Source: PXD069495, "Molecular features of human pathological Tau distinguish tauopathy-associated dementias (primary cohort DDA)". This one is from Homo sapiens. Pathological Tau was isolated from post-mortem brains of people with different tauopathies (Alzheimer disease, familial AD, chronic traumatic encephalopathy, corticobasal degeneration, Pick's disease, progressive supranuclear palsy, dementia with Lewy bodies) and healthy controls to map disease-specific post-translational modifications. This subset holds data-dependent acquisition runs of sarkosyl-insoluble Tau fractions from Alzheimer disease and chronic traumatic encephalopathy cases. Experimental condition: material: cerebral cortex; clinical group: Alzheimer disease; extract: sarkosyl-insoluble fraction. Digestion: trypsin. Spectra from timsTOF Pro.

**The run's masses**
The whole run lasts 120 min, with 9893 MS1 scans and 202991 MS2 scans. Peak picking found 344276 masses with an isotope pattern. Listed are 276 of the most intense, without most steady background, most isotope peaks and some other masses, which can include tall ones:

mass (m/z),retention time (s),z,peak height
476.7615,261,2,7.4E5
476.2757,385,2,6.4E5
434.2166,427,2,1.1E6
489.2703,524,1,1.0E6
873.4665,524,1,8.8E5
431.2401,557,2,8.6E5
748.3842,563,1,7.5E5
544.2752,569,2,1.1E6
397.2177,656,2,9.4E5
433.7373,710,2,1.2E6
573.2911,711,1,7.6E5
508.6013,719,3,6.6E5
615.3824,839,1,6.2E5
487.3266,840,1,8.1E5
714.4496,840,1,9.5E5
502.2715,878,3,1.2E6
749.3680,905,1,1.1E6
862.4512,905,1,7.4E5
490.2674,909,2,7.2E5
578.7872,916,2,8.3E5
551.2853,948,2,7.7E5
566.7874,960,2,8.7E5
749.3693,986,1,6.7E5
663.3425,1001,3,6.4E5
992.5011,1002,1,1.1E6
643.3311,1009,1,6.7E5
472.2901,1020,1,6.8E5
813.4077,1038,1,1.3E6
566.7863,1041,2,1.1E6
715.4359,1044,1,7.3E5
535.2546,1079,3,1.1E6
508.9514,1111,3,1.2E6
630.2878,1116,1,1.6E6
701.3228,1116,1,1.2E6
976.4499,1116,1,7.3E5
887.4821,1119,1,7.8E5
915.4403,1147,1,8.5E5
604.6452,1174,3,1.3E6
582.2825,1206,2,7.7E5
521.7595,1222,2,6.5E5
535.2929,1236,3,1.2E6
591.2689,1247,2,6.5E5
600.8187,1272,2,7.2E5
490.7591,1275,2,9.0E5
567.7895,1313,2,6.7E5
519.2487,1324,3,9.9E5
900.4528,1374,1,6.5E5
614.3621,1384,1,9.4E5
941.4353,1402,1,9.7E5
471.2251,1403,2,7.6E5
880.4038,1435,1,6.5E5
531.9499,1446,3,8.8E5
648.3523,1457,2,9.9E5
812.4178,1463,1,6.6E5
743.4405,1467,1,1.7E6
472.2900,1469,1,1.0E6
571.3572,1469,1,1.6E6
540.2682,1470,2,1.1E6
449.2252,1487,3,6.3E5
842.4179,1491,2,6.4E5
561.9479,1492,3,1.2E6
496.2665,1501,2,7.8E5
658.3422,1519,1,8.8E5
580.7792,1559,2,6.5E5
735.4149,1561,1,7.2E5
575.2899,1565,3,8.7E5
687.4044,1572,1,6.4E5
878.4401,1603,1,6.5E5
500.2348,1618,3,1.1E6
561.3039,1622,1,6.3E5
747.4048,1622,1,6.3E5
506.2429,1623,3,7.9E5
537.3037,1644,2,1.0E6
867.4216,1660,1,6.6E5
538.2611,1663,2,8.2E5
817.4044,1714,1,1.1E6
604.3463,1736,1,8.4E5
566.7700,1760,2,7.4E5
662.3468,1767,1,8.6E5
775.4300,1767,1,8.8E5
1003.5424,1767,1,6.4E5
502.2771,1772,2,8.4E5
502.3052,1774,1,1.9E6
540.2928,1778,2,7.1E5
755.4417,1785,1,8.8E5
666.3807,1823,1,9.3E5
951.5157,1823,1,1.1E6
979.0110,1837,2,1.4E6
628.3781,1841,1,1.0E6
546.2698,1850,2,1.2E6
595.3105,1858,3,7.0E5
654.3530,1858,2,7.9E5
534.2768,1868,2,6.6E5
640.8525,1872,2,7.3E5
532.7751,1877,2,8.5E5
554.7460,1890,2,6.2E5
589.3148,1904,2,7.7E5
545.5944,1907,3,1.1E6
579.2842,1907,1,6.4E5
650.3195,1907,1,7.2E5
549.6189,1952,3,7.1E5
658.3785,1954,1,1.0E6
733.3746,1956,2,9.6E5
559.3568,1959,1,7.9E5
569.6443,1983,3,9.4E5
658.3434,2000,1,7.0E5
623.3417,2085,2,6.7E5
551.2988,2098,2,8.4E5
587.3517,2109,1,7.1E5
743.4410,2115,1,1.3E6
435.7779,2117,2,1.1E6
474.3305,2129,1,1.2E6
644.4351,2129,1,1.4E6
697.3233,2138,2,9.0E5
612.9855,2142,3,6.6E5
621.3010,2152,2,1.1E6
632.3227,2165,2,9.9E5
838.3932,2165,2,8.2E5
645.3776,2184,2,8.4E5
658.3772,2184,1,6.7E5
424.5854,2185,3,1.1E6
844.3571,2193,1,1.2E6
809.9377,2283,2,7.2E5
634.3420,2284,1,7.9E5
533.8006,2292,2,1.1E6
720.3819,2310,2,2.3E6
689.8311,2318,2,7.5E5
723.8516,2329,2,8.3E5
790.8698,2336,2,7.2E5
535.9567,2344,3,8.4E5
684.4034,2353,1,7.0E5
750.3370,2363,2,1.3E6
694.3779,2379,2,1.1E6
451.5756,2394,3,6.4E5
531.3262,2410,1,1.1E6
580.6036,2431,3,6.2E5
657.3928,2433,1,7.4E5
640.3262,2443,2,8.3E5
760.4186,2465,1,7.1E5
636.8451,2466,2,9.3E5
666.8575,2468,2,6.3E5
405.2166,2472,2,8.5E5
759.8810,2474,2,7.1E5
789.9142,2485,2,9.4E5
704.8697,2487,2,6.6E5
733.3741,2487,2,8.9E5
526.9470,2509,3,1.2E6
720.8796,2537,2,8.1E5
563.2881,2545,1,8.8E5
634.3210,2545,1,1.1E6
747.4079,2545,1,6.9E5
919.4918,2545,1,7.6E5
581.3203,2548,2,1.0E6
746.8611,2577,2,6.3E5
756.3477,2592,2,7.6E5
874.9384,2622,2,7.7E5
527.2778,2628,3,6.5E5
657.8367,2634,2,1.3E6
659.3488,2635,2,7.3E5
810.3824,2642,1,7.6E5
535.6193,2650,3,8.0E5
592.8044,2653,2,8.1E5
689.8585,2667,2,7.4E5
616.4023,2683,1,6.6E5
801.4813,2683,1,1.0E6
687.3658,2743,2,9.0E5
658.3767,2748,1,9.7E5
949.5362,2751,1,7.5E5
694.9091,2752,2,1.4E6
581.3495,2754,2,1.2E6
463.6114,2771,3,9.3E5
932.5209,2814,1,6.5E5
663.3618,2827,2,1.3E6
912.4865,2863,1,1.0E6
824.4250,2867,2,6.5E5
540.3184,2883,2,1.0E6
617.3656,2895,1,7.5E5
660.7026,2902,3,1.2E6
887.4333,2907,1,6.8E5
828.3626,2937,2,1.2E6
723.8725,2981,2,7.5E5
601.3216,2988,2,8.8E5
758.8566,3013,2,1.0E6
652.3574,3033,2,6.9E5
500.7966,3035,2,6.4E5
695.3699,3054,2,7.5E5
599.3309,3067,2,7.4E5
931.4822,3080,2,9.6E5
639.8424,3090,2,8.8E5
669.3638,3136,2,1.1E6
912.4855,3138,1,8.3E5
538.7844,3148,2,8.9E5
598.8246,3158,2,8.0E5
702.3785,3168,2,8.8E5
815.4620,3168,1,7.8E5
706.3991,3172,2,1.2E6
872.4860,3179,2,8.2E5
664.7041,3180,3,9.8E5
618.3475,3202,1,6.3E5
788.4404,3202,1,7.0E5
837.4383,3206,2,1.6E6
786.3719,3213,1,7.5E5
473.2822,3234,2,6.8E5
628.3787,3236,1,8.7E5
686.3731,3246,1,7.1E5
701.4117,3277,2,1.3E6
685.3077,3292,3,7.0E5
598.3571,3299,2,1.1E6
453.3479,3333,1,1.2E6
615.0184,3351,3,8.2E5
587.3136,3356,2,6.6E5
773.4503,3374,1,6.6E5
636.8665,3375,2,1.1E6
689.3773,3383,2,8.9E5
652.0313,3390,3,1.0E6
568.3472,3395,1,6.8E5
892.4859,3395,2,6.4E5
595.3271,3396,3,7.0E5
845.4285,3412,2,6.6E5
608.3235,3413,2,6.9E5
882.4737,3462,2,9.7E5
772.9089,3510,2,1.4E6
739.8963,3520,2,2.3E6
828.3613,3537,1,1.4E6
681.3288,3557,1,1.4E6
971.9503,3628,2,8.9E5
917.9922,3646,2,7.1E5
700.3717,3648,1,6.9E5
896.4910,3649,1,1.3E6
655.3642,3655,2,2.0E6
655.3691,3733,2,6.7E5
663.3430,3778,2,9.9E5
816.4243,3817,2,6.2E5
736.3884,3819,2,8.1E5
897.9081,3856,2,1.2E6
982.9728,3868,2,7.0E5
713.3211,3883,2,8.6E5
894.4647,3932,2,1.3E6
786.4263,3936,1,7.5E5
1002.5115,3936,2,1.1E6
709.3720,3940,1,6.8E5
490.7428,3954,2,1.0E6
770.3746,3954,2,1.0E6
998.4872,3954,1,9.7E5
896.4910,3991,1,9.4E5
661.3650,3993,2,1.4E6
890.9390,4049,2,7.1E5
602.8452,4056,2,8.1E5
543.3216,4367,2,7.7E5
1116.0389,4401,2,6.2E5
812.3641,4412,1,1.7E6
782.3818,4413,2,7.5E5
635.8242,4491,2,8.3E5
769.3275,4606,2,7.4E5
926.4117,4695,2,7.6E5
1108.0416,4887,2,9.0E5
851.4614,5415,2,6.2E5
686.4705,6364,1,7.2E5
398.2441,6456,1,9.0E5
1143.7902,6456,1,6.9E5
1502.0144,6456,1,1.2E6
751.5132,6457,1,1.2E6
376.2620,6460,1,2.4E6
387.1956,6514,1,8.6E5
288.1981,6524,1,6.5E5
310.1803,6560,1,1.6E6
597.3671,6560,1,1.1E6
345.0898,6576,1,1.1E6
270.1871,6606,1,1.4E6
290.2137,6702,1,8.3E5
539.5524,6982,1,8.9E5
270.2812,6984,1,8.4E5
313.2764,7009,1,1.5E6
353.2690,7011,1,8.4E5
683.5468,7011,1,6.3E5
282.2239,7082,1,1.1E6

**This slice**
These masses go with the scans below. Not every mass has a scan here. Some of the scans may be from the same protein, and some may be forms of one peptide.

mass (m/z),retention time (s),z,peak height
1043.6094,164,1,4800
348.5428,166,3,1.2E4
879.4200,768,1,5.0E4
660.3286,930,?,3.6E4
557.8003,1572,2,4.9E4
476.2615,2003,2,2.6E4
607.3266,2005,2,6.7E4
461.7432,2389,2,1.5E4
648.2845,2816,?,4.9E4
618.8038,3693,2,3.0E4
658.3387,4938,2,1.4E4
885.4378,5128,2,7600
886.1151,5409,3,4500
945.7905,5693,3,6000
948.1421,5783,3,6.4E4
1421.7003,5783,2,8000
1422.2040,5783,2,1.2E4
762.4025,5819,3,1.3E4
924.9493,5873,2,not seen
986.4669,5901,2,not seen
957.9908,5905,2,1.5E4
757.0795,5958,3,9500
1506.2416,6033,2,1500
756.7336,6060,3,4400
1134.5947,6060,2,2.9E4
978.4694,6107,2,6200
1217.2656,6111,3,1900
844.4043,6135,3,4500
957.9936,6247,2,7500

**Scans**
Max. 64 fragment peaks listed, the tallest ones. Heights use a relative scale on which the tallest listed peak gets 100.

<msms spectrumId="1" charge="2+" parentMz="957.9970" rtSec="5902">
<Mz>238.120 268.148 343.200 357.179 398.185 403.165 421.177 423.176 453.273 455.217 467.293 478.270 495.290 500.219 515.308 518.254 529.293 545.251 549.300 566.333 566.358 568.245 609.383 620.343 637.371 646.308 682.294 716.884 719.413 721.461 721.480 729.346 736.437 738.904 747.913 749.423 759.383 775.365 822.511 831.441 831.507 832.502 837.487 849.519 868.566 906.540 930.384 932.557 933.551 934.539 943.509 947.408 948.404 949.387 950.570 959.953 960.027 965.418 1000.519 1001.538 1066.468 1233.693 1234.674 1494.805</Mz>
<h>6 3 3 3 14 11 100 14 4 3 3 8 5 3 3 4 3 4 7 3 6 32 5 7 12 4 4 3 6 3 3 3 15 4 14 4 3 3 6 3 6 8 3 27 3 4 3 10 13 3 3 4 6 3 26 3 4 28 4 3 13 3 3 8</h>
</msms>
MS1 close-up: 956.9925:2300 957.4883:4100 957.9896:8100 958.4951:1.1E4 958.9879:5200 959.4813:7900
Top hit: QPIGVAAVITPWNFP(ox)SAM [0.60]; else QPIGVAAVITPWNFPSAM(ox) [0.40]
The peaks do not settle the modification site.
Labelled peaks under the best match: 421.177 [y4], 568.245 [y5], 965.418 [y8], 849.519 [b9], 950.570 [b10], 736.437 [b8], 398.185 [internal PWN], 1066.468 [y9], 933.551 [b10-NH3], 637.371 [b7], 403.165 [y4-H2O], 932.557 [b10-H2O], 1494.805 [b14], 832.502 [b9-NH3], 478.270 [b5-NH3], 620.343 [b7-NH3], 549.300 [b6-NH3], 948.404 [y8-NH3], 831.507 [b9-H2O], 719.413 [b8-NH3], 495.290 [b5], 545.251 [internal PWNF], 682.294 [y6], 947.408 [y8-H2O], 566.333 [b6], 1233.693 [b12]

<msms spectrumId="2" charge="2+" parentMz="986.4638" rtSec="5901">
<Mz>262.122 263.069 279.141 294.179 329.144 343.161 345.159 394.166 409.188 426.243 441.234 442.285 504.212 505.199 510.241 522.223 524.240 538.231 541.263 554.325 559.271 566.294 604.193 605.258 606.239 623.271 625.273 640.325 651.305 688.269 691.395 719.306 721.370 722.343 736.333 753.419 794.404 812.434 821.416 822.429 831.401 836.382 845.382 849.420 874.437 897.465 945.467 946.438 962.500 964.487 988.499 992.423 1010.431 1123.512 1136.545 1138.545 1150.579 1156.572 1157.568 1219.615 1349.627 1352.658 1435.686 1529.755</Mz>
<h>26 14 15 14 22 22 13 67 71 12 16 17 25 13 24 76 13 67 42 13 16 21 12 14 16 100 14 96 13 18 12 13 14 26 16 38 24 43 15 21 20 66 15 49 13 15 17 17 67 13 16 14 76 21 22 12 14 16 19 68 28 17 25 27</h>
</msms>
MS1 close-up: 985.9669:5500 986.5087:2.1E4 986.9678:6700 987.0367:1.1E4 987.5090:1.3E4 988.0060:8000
Top hit: NFFEPTLLC(pam)NVTQDM(ox)L [0.99]
Labelled peaks: 623.271 [y5], 522.223 [y4], 1010.431 [y8], 409.188 [b3], 394.166 [y3], 538.231 [b4], 962.500 [b8], 836.382 [y7], 849.420 [b7], 722.343 [y6], 262.122 [b2], 504.212 [y4-H2O], 1136.545 [b9], 1123.512 [y9], 831.401 [b7-H2O], 946.438 [y8-CH4SO], 945.467 [b8-NH3], 736.333 [b6], 441.234 [internal EPTL], 559.271 [y5-CH4SO], 606.239 [y5-NH3], 279.141 [y2], 821.416 [a7], 605.258 [y5-H2O], 992.423 [y8-H2O], 263.069 [internal DM(ox)], 505.199 [y4-NH3], 719.306 [b6-NH3]

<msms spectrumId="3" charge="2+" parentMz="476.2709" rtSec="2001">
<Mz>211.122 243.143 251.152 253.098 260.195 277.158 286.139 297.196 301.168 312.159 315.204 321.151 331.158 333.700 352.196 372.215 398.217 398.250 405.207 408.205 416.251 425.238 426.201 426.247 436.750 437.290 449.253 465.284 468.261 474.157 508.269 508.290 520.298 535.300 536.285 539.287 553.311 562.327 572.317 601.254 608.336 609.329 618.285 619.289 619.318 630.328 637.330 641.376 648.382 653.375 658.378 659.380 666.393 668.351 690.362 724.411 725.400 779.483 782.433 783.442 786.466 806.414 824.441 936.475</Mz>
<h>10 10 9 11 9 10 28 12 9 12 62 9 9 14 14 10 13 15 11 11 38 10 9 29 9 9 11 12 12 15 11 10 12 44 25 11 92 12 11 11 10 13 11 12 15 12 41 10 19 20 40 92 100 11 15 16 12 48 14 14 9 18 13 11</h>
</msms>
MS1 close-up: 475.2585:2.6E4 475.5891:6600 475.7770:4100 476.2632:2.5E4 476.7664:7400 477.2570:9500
Top hit: GDIIHTPAK [0.99]
Labelled peaks: 666.393 [y6], 553.311 [y5], 315.204 [y3], 779.483 [y7], 535.300 [y5-H2O], 637.330 [b6], 416.251 [y4], 286.139 [b3], 536.285 [b5], 648.382 [y6-H2O], 619.318 [b6-H2O], 352.196 [internal IHT], 333.700 [y6(2+)], 465.284 [internal IIHT], 449.253 [internal IHTP], 277.158 [y5(2+)], 508.290 [a5], 251.152 [internal IH]

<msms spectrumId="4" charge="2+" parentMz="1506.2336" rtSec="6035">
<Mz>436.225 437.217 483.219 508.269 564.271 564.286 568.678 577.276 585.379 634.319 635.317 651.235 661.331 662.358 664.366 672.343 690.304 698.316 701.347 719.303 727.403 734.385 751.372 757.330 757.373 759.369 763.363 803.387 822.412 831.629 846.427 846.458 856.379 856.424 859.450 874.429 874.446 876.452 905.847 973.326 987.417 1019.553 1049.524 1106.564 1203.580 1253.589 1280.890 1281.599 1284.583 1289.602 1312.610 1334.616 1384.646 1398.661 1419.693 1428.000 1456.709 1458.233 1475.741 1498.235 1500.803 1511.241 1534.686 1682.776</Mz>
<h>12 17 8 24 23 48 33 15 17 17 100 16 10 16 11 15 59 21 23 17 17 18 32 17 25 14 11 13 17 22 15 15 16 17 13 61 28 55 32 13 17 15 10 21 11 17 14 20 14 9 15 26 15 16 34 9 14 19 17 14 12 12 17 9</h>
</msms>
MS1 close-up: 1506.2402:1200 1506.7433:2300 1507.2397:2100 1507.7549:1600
Top hit: VSM(ox)ELGGLAPFIVFDSANVDQAVAGAMASK [0.90]
Labelled peaks: 635.317 [y7], 874.429 [b9], 690.304 [b7], 564.286 [y6], 1419.693 [y15], 701.347 [y15-H2O(2+)], 734.385 [y8], 1534.686 [y16], 856.424 [b9-H2O], 1456.709 [y29(2+)], 803.387 [b8], 436.225 [y4]

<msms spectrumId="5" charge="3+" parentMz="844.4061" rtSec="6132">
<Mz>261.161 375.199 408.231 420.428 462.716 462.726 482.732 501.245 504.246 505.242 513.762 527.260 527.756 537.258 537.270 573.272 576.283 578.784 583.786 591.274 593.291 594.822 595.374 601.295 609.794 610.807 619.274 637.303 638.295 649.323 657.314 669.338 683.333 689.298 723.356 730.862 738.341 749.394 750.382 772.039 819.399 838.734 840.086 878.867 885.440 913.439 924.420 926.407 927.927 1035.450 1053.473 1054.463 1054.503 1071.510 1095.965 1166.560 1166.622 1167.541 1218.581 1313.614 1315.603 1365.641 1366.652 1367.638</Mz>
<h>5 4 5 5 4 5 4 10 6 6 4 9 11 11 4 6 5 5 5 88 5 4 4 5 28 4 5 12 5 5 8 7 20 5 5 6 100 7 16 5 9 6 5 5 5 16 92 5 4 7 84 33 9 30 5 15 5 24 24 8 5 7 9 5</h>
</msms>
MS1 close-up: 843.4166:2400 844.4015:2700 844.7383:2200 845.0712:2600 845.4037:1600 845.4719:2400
Top hit: EAHGEILYSAFFLEWFSEEAR [0.99]
Labelled peaks: 738.341 [y6], 924.420 [y7], 591.274 [y5], 1053.473 [y8], 1071.510 [b10], 609.794 [b11(2+)], 1218.581 [b11], 683.333 [b12(2+)], 750.382 [b7], 913.439 [b8], 1166.560 [y9], 637.303 [b6], 527.756 [b10-H2O(2+)+i], 527.260 [b10-H2O(2+)], 1366.652 [b12+i], 1313.614 [y10], 657.314 [y10(2+)], 1365.641 [b12], 1035.450 [y8-H2O], 573.272 [y5-H2O], 838.734 [precursor-NH3(3+)], 730.862 [b13-H2O(2+)], 504.246 [y4], 619.274 [b6-H2O], 261.161 [internal FL], 408.231 [internal FFL], 583.786 [y9(2+)], 576.283 [internal FLEW], 537.270 [internal FFLE], 375.199 [y3], 462.716 [y7(2+)]

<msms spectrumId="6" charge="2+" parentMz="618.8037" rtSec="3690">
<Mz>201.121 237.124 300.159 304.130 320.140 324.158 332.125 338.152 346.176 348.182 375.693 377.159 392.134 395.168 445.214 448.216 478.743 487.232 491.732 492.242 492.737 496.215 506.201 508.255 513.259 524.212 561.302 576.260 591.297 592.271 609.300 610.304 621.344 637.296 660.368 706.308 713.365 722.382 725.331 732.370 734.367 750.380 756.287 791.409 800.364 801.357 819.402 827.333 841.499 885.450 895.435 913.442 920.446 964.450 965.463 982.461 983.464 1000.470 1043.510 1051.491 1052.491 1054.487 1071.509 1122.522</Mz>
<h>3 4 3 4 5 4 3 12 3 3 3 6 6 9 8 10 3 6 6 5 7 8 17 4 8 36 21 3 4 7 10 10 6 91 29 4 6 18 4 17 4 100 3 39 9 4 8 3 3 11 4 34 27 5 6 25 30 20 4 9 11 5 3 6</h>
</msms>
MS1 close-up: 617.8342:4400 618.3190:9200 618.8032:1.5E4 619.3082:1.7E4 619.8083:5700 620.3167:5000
Against scan 5, the neutral mass is about 1294.60 Da lighter. Shared peaks include scan 5's b6, b7, b8 and b10.
Top hit: EAHGEILYSAF [0.99]
Labelled peaks: 750.380 [b7], 637.296 [b6], 524.212 [b5], 913.442 [b8], 983.464 [b9-H2O+i], 982.461 [b9-H2O], 1000.470 [b9], 722.382 [a7], 732.370 [b7-H2O], 506.201 [b5-H2O], 338.152 [b3], 885.450 [a8], 448.216 [b8-H2O(2+)], 609.300 [a6], 395.168 [b4], 496.215 [a5], 491.732 [b9-H2O(2+)], 377.159 [b4-H2O], 320.140 [b3-H2O], 237.124 [y2], 895.435 [b8-H2O], 324.158 [y3], 375.693 [b7(2+)], 1071.509 [b10]

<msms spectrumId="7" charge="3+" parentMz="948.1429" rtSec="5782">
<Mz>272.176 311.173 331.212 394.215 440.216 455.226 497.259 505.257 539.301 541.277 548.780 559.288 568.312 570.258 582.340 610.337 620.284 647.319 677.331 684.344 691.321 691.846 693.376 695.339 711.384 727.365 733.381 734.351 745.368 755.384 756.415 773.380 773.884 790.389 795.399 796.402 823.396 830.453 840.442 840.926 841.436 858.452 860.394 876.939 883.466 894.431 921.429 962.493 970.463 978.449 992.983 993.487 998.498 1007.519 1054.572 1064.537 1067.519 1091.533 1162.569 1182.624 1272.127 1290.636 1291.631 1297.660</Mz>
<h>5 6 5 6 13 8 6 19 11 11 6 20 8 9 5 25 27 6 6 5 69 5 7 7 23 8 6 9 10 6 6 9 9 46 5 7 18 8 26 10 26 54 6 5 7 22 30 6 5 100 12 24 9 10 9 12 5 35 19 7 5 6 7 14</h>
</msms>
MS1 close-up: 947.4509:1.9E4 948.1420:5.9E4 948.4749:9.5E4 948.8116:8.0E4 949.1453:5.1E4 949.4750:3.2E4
Top hit: WLPAAATFPVQDPASGAALGMVADC(pam)GVR [0.99]
Labelled peaks: 978.449 [y9], 691.321 [y6], 858.452 [b8], 790.389 [y7], 1091.533 [y10], 921.429 [y8], 620.284 [y5], 840.442 [b8-H2O], 610.337 [b6], 993.487 [y20(2+)+i], 711.384 [b7], 559.288 [internal PAAATF], 505.257 [y4], 1162.569 [y11], 1297.660 [b12], 440.216 [internal PVQD], 992.983 [y20(2+)], 539.301 [b5], 773.884 [y16(2+)+i], 1054.572 [b10], 773.380 [y16(2+)], 830.453 [a8], 455.226 [internal PASGAA], 1182.624 [b11], 693.376 [b7-H2O], 1291.631 [y13+i], 1290.636 [y13], 311.173 [internal PAAA], 331.212 [y3], 1272.127 [y26(2+)], 582.340 [a6], 272.176 [a2]

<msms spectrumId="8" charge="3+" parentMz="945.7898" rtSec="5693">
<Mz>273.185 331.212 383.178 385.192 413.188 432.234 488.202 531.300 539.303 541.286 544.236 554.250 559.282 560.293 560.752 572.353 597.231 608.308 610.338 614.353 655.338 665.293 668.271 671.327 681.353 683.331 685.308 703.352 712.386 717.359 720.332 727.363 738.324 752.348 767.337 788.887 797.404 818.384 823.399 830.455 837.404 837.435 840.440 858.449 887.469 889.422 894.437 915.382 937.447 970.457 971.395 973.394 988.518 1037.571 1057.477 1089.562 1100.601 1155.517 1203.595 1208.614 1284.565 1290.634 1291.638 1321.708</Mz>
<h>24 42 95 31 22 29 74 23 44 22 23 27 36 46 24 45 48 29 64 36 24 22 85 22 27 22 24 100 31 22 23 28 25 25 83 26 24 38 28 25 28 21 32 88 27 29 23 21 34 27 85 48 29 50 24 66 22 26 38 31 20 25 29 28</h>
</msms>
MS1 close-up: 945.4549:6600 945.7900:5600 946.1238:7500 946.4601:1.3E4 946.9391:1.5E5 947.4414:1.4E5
Top hit: WLPAAATFPVQDPASGAALGM(ox)VADC(triox)GVR [0.40]
Labelled peaks: 858.449 [b8], 668.271 [y6], 971.395 [y9], 767.337 [y7], 610.338 [b6], 597.231 [y5], 539.303 [b5], 331.212 [y3], 840.440 [b8-H2O], 608.308 [internal PVQDPA], 1155.517 [y11], 830.455 [a8]

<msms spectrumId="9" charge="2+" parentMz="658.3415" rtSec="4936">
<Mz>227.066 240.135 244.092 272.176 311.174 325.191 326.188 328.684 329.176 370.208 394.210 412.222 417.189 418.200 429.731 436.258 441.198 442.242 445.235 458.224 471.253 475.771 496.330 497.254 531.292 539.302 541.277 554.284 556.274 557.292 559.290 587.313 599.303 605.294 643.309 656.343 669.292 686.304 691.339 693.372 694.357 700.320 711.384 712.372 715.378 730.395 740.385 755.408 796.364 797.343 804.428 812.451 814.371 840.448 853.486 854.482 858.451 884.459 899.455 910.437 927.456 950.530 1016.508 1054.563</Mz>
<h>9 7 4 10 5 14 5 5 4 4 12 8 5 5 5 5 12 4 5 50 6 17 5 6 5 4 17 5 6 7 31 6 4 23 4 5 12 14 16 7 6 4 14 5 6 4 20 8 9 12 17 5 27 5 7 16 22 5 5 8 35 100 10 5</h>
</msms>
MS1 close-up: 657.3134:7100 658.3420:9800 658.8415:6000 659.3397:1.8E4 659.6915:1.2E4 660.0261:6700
Against scan 7, the neutral mass is about 1526.74 Da lighter. The peaks in common include scan 7's b5, b7, b8 and b10.
Top hit: WLPAAATFPVQD [0.90]
Labelled peaks: 458.224 [y4], 559.290 [internal PAAATF], 605.294 [y5], 858.451 [b8], 711.384 [b7], 441.198 [y4-NH3], 272.176 [a2], 1016.508 [y10], 412.222 [internal PAAAT], 240.135 [internal PAA], 693.372 [b7-H2O], 840.448 [b8-H2O], 1054.563 [b10], 311.174 [internal PAAA], 539.302 [b5], 244.092 [y2-H2O]

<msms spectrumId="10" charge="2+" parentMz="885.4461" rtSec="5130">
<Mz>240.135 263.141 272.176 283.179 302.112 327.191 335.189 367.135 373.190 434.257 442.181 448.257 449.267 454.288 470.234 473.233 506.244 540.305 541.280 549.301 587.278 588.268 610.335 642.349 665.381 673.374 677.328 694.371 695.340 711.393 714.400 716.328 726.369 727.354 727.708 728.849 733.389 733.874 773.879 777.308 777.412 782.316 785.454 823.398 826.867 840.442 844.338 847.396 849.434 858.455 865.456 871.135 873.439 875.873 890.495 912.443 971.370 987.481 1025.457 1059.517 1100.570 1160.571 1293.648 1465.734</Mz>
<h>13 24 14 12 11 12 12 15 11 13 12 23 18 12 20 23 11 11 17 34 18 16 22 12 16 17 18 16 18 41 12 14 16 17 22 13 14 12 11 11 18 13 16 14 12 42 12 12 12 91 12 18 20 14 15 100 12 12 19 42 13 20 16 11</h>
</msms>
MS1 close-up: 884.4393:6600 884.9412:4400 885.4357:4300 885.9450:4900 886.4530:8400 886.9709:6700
Relative to scan 9, this peptide measures about 454.21 Da heavier. Shared peaks include that scan's b7 and b8. Shifted by that mass: scan 9's y4 to 912.443 (y10 here), y5 to 1059.517 (y11 here).
Top hit: WLPAAATFPVQDPASGAA [0.90]
Labelled peaks: 912.443 [y10], 858.455 [b8], 1059.517 [y11], 840.442 [b8-H2O], 711.393 [b7], 473.233 [y6], 610.335 [b6], 1160.571 [y12], 588.268 [y7], 716.328 [y8], 272.176 [a2], 240.135 [internal PAA], 1465.734 [b14]

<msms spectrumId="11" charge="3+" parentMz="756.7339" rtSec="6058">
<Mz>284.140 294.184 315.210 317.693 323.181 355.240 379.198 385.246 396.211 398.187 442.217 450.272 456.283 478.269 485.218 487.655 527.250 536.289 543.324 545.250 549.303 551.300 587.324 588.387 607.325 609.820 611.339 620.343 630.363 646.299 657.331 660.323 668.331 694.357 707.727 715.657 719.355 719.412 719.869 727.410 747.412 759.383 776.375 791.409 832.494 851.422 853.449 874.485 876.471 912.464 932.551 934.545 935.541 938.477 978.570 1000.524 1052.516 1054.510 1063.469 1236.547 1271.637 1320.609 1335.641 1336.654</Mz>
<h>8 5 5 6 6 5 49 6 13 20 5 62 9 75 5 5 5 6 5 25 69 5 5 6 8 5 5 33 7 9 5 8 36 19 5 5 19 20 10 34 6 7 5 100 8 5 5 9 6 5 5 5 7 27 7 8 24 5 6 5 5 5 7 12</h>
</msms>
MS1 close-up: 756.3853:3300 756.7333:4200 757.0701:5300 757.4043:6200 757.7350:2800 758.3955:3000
Top hit: (pyro)-QPIGVAAVITPWNFPSAM(ox)ITR [0.99]
Labelled peaks: 791.409 [y7], 478.269 [b5], 549.303 [b6], 450.272 [a5], 379.198 [b4], 668.331 [y11(2+)], 727.410 [y7-CH4SO], 620.343 [b7], 938.477 [y8], 545.250 [internal PWNF], 1052.516 [y9], 719.412 [b8], 694.357 [y6], 396.211 [y7(2+)], 874.485 [y8-CH4SO], 284.140 [internal PW], 607.325 [y5], 832.494 [b9], 1335.641 [y11], 536.289 [y4], 385.246 [internal AVIT], 294.184 [a3], 543.324 [y5-CH4SO]

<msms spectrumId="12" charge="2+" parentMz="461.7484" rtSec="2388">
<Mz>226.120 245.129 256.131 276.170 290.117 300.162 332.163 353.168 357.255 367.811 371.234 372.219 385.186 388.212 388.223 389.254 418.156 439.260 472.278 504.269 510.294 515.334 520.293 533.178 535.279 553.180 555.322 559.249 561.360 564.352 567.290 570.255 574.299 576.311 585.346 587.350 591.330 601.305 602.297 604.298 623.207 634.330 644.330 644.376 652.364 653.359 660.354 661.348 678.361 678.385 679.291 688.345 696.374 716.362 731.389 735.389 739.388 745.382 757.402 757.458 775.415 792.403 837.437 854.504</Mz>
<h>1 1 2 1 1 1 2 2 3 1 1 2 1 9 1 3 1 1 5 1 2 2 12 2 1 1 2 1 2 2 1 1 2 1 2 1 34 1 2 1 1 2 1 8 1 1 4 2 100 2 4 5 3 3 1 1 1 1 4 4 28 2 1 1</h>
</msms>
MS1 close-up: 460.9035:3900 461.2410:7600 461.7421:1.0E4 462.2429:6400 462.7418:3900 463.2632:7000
Top hit: FPSAMITR [0.99]
Labelled peaks: 678.361 [y6], 591.330 [y5], 775.415 [y7], 520.293 [y4], 388.212 [y7(2+)], 660.354 [y6-H2O], 757.402 [y7-H2O], 389.254 [y3], 332.163 [b3], 256.131 [internal PSA], 574.299 [y5-NH3], 276.170 [y2], 385.186 [b4-H2O], 245.129 [b2], 601.305 [internal PSAMIT], 290.117 [internal SAM]

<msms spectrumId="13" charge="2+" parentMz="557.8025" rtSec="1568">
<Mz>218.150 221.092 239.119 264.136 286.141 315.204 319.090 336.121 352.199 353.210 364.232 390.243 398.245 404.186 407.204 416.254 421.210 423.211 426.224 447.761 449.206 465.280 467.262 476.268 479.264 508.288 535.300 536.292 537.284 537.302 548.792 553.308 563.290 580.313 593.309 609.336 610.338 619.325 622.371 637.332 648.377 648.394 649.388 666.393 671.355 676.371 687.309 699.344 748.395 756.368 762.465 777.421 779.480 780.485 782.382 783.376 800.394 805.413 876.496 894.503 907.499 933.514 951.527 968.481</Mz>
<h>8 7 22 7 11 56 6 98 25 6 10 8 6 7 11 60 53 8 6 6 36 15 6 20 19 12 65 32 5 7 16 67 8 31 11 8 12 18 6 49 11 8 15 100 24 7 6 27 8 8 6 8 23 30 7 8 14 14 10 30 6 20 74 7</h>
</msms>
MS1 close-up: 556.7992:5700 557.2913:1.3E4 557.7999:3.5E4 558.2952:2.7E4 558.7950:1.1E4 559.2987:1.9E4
Compared with scan 3, the neutral mass is about 163.06 Da heavier. Shared peaks include scan 3's y3, y4, y5, y6 and y7. Moved by the same mass: that scan's b3 to 449.206 (b4 here), b5 to 699.344 (b6 here), b6 to 800.394 (b7 here).
Top hit: YGDIIHTPAK [0.99]
Labelled peaks: 666.393 [y6], 336.121 [b3], 951.527 [y9], 553.308 [y5], 535.300 [y5-H2O], 416.254 [y4], 315.204 [y3], 421.210 [a4], 449.206 [b4], 536.292 [y5-NH3], 894.503 [y8], 699.344 [b6], 352.199 [internal IHT], 671.355 [a6], 779.480 [y7], 933.514 [y9-H2O], 476.268 [y9(2+)], 479.264 [internal DIIH], 548.792 [precursor-H2O(2+)], 465.280 [internal IIHT], 800.394 [b7], 648.377 [y6-H2O], 407.204 [internal HTPA], 286.141 [internal GDI], 876.496 [y8-H2O], 364.232 [internal IIH], 218.150 [y2], 390.243 [y7(2+)], 221.092 [b2], 968.481 [b9], 782.382 [b7-H2O], 762.465 [y7-NH3], 447.761 [y8(2+)], 467.262 [y9-H2O(2+)], 398.245 [y4-H2O]

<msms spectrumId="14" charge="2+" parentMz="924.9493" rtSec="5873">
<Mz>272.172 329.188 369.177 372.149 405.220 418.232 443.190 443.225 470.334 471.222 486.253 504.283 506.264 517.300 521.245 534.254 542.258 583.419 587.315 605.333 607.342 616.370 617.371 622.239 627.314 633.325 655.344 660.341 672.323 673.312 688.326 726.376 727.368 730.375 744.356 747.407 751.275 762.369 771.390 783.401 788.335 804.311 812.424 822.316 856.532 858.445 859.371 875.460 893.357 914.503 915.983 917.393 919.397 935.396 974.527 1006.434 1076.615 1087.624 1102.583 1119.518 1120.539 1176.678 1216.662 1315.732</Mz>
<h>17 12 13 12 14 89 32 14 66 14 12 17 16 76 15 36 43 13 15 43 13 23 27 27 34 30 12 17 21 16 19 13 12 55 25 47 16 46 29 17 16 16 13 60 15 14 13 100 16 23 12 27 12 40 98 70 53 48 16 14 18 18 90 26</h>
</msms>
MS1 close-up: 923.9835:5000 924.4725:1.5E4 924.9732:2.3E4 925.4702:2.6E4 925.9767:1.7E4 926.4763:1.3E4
Top hit: FDTEEEAIAIANAADVGL [0.90]
Labelled peaks: 1006.434 [b9], 822.316 [b7], 730.375 [y8], 935.396 [b8], 917.393 [b8-H2O], 622.239 [b5], 914.503 [y10], 804.311 [b7-H2O], 751.275 [b6], 1119.518 [b10]

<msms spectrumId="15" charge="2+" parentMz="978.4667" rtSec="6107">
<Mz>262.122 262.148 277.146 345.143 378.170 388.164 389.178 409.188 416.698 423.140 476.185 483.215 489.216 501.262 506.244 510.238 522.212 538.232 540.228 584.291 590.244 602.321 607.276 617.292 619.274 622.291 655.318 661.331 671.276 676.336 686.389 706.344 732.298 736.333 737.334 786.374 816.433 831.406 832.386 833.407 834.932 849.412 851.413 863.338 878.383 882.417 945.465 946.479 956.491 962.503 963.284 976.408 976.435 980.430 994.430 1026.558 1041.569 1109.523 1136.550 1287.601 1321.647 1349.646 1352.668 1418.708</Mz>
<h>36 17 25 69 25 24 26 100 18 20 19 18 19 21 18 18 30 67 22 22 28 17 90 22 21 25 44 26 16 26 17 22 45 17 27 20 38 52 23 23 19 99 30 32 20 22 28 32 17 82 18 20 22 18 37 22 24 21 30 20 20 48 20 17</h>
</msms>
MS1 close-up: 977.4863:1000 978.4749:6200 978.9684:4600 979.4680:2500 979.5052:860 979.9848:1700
Compared with scan 2, the neutral mass is about 15.99 Da lighter. Recurring here: that scan's b2, b3, b4, b6, b7, b8 and b9. Shifted by that mass: that scan's y3 to 378.170, y5 to 607.276, y6 to 706.344, y8 to 994.430.
Top hit: NFFEPTLLC(pam)NVTQDML [0.99]
Labelled peaks: 409.188 [b3], 849.412 [b7], 607.276 [y5], 962.503 [b8], 345.143 [internal TQD], 538.232 [b4], 831.406 [b7-H2O], 1349.646 [b11], 994.430 [y8], 262.122 [b2], 1136.550 [b9], 590.244 [y5-NH3], 945.465 [b8-NH3], 378.170 [y3], 388.164 [internal C(pam)NV], 832.386 [b7-NH3], 706.344 [y6], 976.435 [y8-H2O], 1321.647 [y11], 489.216 [internal C(pam)NVT], 476.185 [internal TQDM], 510.238 [a4], 1418.708 [y12], 736.333 [b6]

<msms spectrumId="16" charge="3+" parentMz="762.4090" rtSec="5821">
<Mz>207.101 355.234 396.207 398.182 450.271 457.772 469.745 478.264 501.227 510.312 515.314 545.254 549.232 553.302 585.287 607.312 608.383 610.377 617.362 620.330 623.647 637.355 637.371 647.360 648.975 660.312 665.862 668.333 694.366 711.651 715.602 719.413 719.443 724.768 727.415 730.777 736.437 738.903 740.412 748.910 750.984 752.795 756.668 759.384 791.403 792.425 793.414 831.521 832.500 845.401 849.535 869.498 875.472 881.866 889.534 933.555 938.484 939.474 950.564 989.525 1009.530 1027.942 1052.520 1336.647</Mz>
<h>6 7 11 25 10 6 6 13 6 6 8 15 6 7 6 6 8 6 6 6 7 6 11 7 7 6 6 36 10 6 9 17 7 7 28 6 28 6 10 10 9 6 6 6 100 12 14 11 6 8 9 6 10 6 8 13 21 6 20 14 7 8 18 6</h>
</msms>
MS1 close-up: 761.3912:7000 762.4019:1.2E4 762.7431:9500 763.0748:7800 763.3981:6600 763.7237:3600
Relative to scan 11, this peptide measures about 17.03 Da heavier. The peaks in common include scan 11's y5, y6, y7, y7(2+), y8, y9 and y11(2+). Moved by the same mass: scan 11's b7 to 637.371, b8 to 736.437, b9 to 849.535.
Top hit: QPIGVAAVITPWNFPSAM(ox)ITR [0.90]
Labelled peaks: 791.403 [y7], 668.333 [y11(2+)], 727.415 [y7-CH4SO], 736.437 [b8], 398.182 [internal PWN], 938.484 [y8], 950.564 [b10], 1052.520 [y9], 719.413 [b8-NH3], 545.254 [internal PWNF], 478.264 [b5-NH3], 933.555 [b10-NH3], 637.371 [b7], 396.207 [y7(2+)], 831.521 [b9-H2O], 694.366 [y6], 849.535 [b9], 355.234 [internal AAVI], 832.500 [b9-NH3], 607.312 [y5], 469.745 [y8(2+)], 620.330 [b7-NH3]

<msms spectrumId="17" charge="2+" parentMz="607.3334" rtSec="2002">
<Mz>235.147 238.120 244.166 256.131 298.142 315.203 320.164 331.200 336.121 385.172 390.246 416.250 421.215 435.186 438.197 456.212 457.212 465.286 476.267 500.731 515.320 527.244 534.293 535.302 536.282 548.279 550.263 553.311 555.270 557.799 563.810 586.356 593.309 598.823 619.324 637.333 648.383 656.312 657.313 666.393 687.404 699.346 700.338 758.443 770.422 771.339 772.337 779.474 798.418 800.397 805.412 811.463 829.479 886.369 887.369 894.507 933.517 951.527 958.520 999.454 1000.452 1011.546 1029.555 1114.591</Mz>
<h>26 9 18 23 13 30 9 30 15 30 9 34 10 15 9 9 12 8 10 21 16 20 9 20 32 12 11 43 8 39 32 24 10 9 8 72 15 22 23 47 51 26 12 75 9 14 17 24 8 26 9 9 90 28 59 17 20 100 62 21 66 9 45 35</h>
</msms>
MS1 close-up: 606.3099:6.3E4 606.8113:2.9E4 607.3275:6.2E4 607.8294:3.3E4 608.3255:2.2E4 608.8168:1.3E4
Against scan 13, the neutral mass is about 99.06 Da heavier. Recurring here: scan 13's y4, y5, y6, y7, y7(2+), y8, y9 and y9(2+). Shifted by that mass: scan 13's b3 to 435.186 (b4 here), b4 to 548.279 (b5 here), b6 to 798.418 (b7 here).
Top hit: VYGDIIHTPAK [0.99]
Labelled peaks: 951.527 [y9], 666.393 [y6], 553.311 [y5], 557.799 [y10(2+)], 1114.591 [y10], 416.250 [y4], 536.282 [y5-NH3], 315.203 [y3], 235.147 [a2], 779.474 [y7], 535.302 [y5-H2O], 933.517 [y9-H2O], 894.507 [y8], 435.186 [b4], 336.121 [internal YGD], 648.383 [y6-H2O], 548.279 [b5], 476.267 [y9(2+)], 390.246 [y7(2+)], 770.422 [a7], 320.164 [b3], 598.823 [precursor-NH3(2+)], 465.286 [internal IIHT], 798.418 [b7]

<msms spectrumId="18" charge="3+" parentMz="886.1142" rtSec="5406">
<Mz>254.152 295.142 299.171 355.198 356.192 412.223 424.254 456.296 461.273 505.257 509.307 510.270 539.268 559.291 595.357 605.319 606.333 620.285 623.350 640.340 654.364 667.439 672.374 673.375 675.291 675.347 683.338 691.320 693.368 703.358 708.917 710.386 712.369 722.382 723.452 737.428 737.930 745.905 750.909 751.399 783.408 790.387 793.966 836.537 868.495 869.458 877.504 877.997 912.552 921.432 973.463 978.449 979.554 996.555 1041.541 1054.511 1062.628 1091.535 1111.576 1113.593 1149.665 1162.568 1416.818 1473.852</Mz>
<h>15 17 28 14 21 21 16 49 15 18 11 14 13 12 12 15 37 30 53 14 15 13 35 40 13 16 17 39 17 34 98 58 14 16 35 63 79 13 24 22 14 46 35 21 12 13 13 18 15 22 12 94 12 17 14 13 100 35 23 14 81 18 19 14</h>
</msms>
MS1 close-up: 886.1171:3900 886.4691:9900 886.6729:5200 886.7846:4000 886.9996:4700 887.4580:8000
Against scan 7, this peptide measures about 186.09 Da lighter. Shared peaks include scan 7's y4, y5, y6, y7, y8, y9, y10 and y11. Moved by the same mass: scan 7's b6 to 424.254 (b5 here), b8 to 672.374 (b7 here), b10 to 868.495 (b9 here), b11 to 996.555 (b10 here), b12 to 1111.576 (b11 here).
Top hit: LPAAATFPVQDPASGAALGMVADC(pam)GVR [0.99]
Labelled peaks: 978.449 [y9], 790.387 [y7], 691.320 [y6], 672.374 [b7], 1091.535 [y10], 620.285 [y5], 1111.576 [b11], 921.432 [y8], 1162.568 [y11], 505.257 [y4], 996.555 [b10], 424.254 [b5], 654.364 [b7-H2O], 559.291 [internal PAAATF], 868.495 [b9]

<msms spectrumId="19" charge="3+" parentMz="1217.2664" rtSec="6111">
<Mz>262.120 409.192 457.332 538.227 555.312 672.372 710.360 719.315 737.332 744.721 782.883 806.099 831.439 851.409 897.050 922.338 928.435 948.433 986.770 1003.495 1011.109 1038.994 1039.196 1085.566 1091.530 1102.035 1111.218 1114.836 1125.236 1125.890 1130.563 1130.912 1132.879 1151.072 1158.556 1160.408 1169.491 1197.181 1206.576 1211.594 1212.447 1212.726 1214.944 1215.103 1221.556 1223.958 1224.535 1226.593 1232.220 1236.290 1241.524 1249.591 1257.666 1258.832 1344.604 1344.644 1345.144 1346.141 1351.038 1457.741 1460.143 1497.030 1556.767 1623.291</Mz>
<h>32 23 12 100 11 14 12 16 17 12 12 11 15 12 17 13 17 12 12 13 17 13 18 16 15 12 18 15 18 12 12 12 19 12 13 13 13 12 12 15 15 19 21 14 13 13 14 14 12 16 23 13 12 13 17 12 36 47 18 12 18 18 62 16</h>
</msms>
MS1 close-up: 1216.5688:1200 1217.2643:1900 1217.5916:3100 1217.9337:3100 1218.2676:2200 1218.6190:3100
Against scan 15, the neutral mass is about 1693.86 Da heavier. Recurring here: that scan's b2, b3 and b4.
Top hit: NFFEPTLLC(pam)NVTQDMLC(pam)THEETFGPLAPVIK [0.60]
Labelled peaks: 538.227 [b4], 1556.767 [y27(2+)], 1345.144 [y23(2+)+i], 262.120 [b2], 409.192 [b3], 719.315 [b6-NH3], 1091.530 [y19-H2O(2+)], 1211.594 [precursor-NH3(3+)], 1151.072 [y20(2+)], 1344.644 [y23(2+)], 1457.741 [y25(2+)]

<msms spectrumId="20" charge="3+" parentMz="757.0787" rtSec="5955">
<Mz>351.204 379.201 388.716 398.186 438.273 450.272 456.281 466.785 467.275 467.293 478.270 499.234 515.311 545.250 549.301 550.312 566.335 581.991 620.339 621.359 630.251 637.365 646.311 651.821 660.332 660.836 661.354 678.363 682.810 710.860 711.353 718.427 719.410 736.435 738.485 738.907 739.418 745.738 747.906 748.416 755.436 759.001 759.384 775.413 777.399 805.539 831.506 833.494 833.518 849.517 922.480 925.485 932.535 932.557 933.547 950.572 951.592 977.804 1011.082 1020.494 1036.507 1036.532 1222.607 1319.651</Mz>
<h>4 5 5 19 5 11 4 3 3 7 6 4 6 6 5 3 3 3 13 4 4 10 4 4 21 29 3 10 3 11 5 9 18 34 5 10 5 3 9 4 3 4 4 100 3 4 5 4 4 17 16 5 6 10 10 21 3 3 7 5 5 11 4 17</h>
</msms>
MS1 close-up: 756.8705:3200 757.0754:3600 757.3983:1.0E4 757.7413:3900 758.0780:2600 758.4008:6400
Compared with scan 16, the neutral mass is about 15.99 Da lighter. The peaks in common include scan 16's b7, b8, b9 and b10. Moved by the same mass, divided by the ion's charge: that scan's y6 to 678.363, y7 to 775.413, y8 to 922.480, y9 to 1036.532, y11(2+) to 660.332.
Top hit: QPIGVAAVITPWNFPSAMITR [0.99]
Labelled peaks: 775.413 [y7], 736.435 [b8], 660.836 [y11(2+)+i], 950.572 [b10], 660.332 [y11(2+)], 398.186 [internal PWN], 719.410 [b8-NH3], 1319.651 [y11], 849.517 [b9], 922.480 [y8], 620.339 [b7-NH3], 1036.532 [y9], 710.860 [y12(2+)], 932.557 [b10-H2O], 678.363 [y6], 933.547 [b10-NH3], 637.365 [b7], 718.427 [b8-H2O], 478.270 [b5-NH3], 545.250 [internal PWNF], 831.506 [b9-H2O], 438.273 [internal PIGVA], 379.201 [b4-NH3], 549.301 [b6-NH3], 1222.607 [y10], 651.821 [y11-NH3(2+)], 499.234 [internal TPWN], 566.335 [b6]

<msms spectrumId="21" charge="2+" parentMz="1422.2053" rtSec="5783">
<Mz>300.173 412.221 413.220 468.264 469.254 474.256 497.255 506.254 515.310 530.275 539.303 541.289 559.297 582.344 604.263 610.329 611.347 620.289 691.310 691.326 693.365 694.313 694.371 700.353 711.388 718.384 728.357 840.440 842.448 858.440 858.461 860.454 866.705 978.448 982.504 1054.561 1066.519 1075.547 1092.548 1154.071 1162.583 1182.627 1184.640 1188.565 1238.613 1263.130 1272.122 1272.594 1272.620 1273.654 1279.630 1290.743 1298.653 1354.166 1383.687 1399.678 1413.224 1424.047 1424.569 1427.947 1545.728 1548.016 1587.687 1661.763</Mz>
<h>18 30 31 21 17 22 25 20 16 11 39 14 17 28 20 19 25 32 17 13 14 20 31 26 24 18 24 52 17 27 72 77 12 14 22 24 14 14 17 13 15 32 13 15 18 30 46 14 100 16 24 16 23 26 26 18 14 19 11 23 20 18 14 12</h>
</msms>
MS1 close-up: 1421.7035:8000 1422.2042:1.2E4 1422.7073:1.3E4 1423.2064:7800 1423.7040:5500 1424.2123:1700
Top hit: WLPAAATFPVQ(deam)DPASGAALGMVADC(pam)GVR [0.40]; else WLPAAATFPVQDPASGAALGMVADC(pam)GVR via the M+1 peak [0.15]
Either deamidation, or the instrument picked a heavier isotope.
Labelled peaks under the best match: 1272.620 [y26(2+)], 840.440 [b8-H2O], 539.303 [b5], 620.289 [y5], 412.221 [internal PAAAT], 582.344 [a6], 858.440 [b8], 1054.561 [b10], 711.388 [b7], 1298.653 [b12], 468.264 [b4], 1545.728 [y16], 610.329 [b6], 300.173 [b2], 1162.583 [y11], 1188.565 [y24(2+)], 978.448 [y9], 693.365 [b7-H2O], 1413.224 [precursor-H2O(2+)], 691.326 [y6]

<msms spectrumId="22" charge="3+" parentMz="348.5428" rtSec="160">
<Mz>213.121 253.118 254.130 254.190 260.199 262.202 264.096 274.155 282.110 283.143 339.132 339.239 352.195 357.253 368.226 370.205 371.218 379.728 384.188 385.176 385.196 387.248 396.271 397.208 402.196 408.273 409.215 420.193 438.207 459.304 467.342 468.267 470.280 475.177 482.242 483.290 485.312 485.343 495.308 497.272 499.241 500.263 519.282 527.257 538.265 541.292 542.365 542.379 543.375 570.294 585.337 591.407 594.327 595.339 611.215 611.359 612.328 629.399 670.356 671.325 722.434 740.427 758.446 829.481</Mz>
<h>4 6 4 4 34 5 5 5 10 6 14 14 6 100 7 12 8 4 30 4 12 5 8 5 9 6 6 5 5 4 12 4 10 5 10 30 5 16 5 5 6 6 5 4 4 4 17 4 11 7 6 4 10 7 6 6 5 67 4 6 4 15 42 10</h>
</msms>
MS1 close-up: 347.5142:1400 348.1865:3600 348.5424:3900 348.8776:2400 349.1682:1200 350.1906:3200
Top hit: ITAESGKPLK [0.99]
Labelled peaks: 357.253 [y3], 629.399 [y6], 758.446 [y7], 260.199 [y2], 542.365 [y5], 485.343 [y4], 740.427 [y7-H2O], 339.239 [y3-H2O], 829.481 [y8], 371.218 [y7-NH3(2+)], 397.208 [b4-H2O], 670.356 [b7-NH3], 379.728 [y7(2+)]

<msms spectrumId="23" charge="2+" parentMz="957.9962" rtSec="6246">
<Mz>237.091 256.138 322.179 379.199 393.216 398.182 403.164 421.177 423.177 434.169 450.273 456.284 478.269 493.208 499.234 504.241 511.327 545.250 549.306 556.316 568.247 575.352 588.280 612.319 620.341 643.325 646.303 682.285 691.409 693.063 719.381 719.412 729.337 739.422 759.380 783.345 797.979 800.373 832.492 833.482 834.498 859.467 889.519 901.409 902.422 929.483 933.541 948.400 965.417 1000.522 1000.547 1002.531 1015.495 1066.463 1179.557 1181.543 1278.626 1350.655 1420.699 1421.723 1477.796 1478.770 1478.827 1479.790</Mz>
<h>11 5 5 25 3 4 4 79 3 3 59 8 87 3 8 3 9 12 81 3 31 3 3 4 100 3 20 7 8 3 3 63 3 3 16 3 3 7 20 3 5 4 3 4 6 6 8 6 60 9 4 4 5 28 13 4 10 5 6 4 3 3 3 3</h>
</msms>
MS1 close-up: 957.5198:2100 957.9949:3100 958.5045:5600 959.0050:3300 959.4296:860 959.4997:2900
Relative to scan 16, this peptide measures about 370.23 Da lighter. Moved by the same mass: that scan's y5 to 237.091 (y2 here), y7 to 421.177 (y4 here), y8 to 568.247 (y5 here), y9 to 682.285 (y6 here).
Top hit: QPIGVAAVITPWNFPSAM(ox) [0.60]; else QPIGVAAVITPWNFP(ox)SAM [0.40]
The peaks do not settle the modification site.
Labelled peaks under the best match: 620.341 [b7-NH3], 478.269 [b5-NH3], 549.306 [b6-NH3], 421.177 [y4], 719.412 [b8-NH3], 965.417 [y8], 568.247 [y5], 1066.463 [y9], 379.199 [b4-NH3], 832.492 [b9-NH3], 1179.557 [y10], 545.250 [internal PWNF], 237.091 [y2], 1278.626 [y11], 933.541 [b10-NH3], 499.234 [internal TPWN], 682.285 [y6], 1420.699 [y13], 948.400 [y8-NH3], 322.179 [b3-NH3], 398.182 [internal PWN], 403.164 [y4-H2O], 1477.796 [b14-NH3], 729.337 [internal PWNFPS]

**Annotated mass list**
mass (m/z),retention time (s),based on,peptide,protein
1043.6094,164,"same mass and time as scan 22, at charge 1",ITAESGKPLK,ALDH5A1
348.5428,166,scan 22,ITAESGKPLK,ALDH5A1
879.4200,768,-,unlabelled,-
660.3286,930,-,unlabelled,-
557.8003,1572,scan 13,YGDIIHTPAK,ALDH5A1
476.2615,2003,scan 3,GDIIHTPAK,ALDH5A1
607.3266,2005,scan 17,VYGDIIHTPAK,ALDH5A1
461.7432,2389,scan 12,FPSAMITR,ALDH5A1
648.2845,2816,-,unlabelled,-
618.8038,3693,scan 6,EAHGEILYSAF,ALDH5A1
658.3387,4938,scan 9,WLPAAATFPVQD,ALDH5A1
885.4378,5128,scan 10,WLPAAATFPVQDPASGAA,ALDH5A1
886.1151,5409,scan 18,LPAAATFPVQDPASGAALGMVADC(pam)GVR,ALDH5A1
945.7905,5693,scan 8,WLPAAATFPVQDPASGAALGM(ox)VADC(triox)GVR (only a guess),"ALDH5A1, if the peptide is right"
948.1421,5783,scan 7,WLPAAATFPVQDPASGAALGMVADC(pam)GVR,ALDH5A1
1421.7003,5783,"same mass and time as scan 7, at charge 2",WLPAAATFPVQDPASGAALGMVADC(pam)GVR,ALDH5A1
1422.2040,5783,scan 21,WLPAAATFPVQ(deam)DPASGAALGMVADC(pam)GVR (only a guess),"ALDH5A1, if the peptide is right"
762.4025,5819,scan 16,QPIGVAAVITPWNFPSAM(ox)ITR,ALDH5A1
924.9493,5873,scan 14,FDTEEEAIAIANAADVGL,ALDH5A1
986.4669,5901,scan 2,NFFEPTLLC(pam)NVTQDM(ox)L,ALDH5A1
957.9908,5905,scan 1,QPIGVAAVITPWNFP(ox)SAM (site uncertain),ALDH5A1
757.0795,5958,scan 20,QPIGVAAVITPWNFPSAMITR,ALDH5A1
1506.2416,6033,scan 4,VSM(ox)ELGGLAPFIVFDSANVDQAVAGAMASK,ALDH5A1
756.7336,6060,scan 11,(pyro)-QPIGVAAVITPWNFPSAM(ox)ITR,ALDH5A1
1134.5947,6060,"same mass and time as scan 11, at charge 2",(pyro)-QPIGVAAVITPWNFPSAM(ox)ITR,ALDH5A1
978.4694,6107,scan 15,NFFEPTLLC(pam)NVTQDML,ALDH5A1
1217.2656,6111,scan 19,NFFEPTLLC(pam)NVTQDMLC(pam)THEETFGPLAPVIK (uncertain),"ALDH5A1, if the peptide is right"
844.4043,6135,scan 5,EAHGEILYSAFFLEWFSEEAR,ALDH5A1
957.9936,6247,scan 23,QPIGVAAVITPWNFPSAM(ox) (site uncertain),ALDH5A1

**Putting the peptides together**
- Scans 1, 2, 3, 4, 5, 6, 7, 9, 10, 11, 12, 13, 14, 15, 16, 17, 18, 20, 22 and 23: 16 peptides of Succinate-semialdehyde dehydrogenase, mitochondrial (ALDH5A1, P51649). These scans cover residues 69-96, 142-172, 174-184, 193-213, 303-332, 418-433 and 449-466 of its 535 residues. Scans 8, 19 and 21 may belong here too.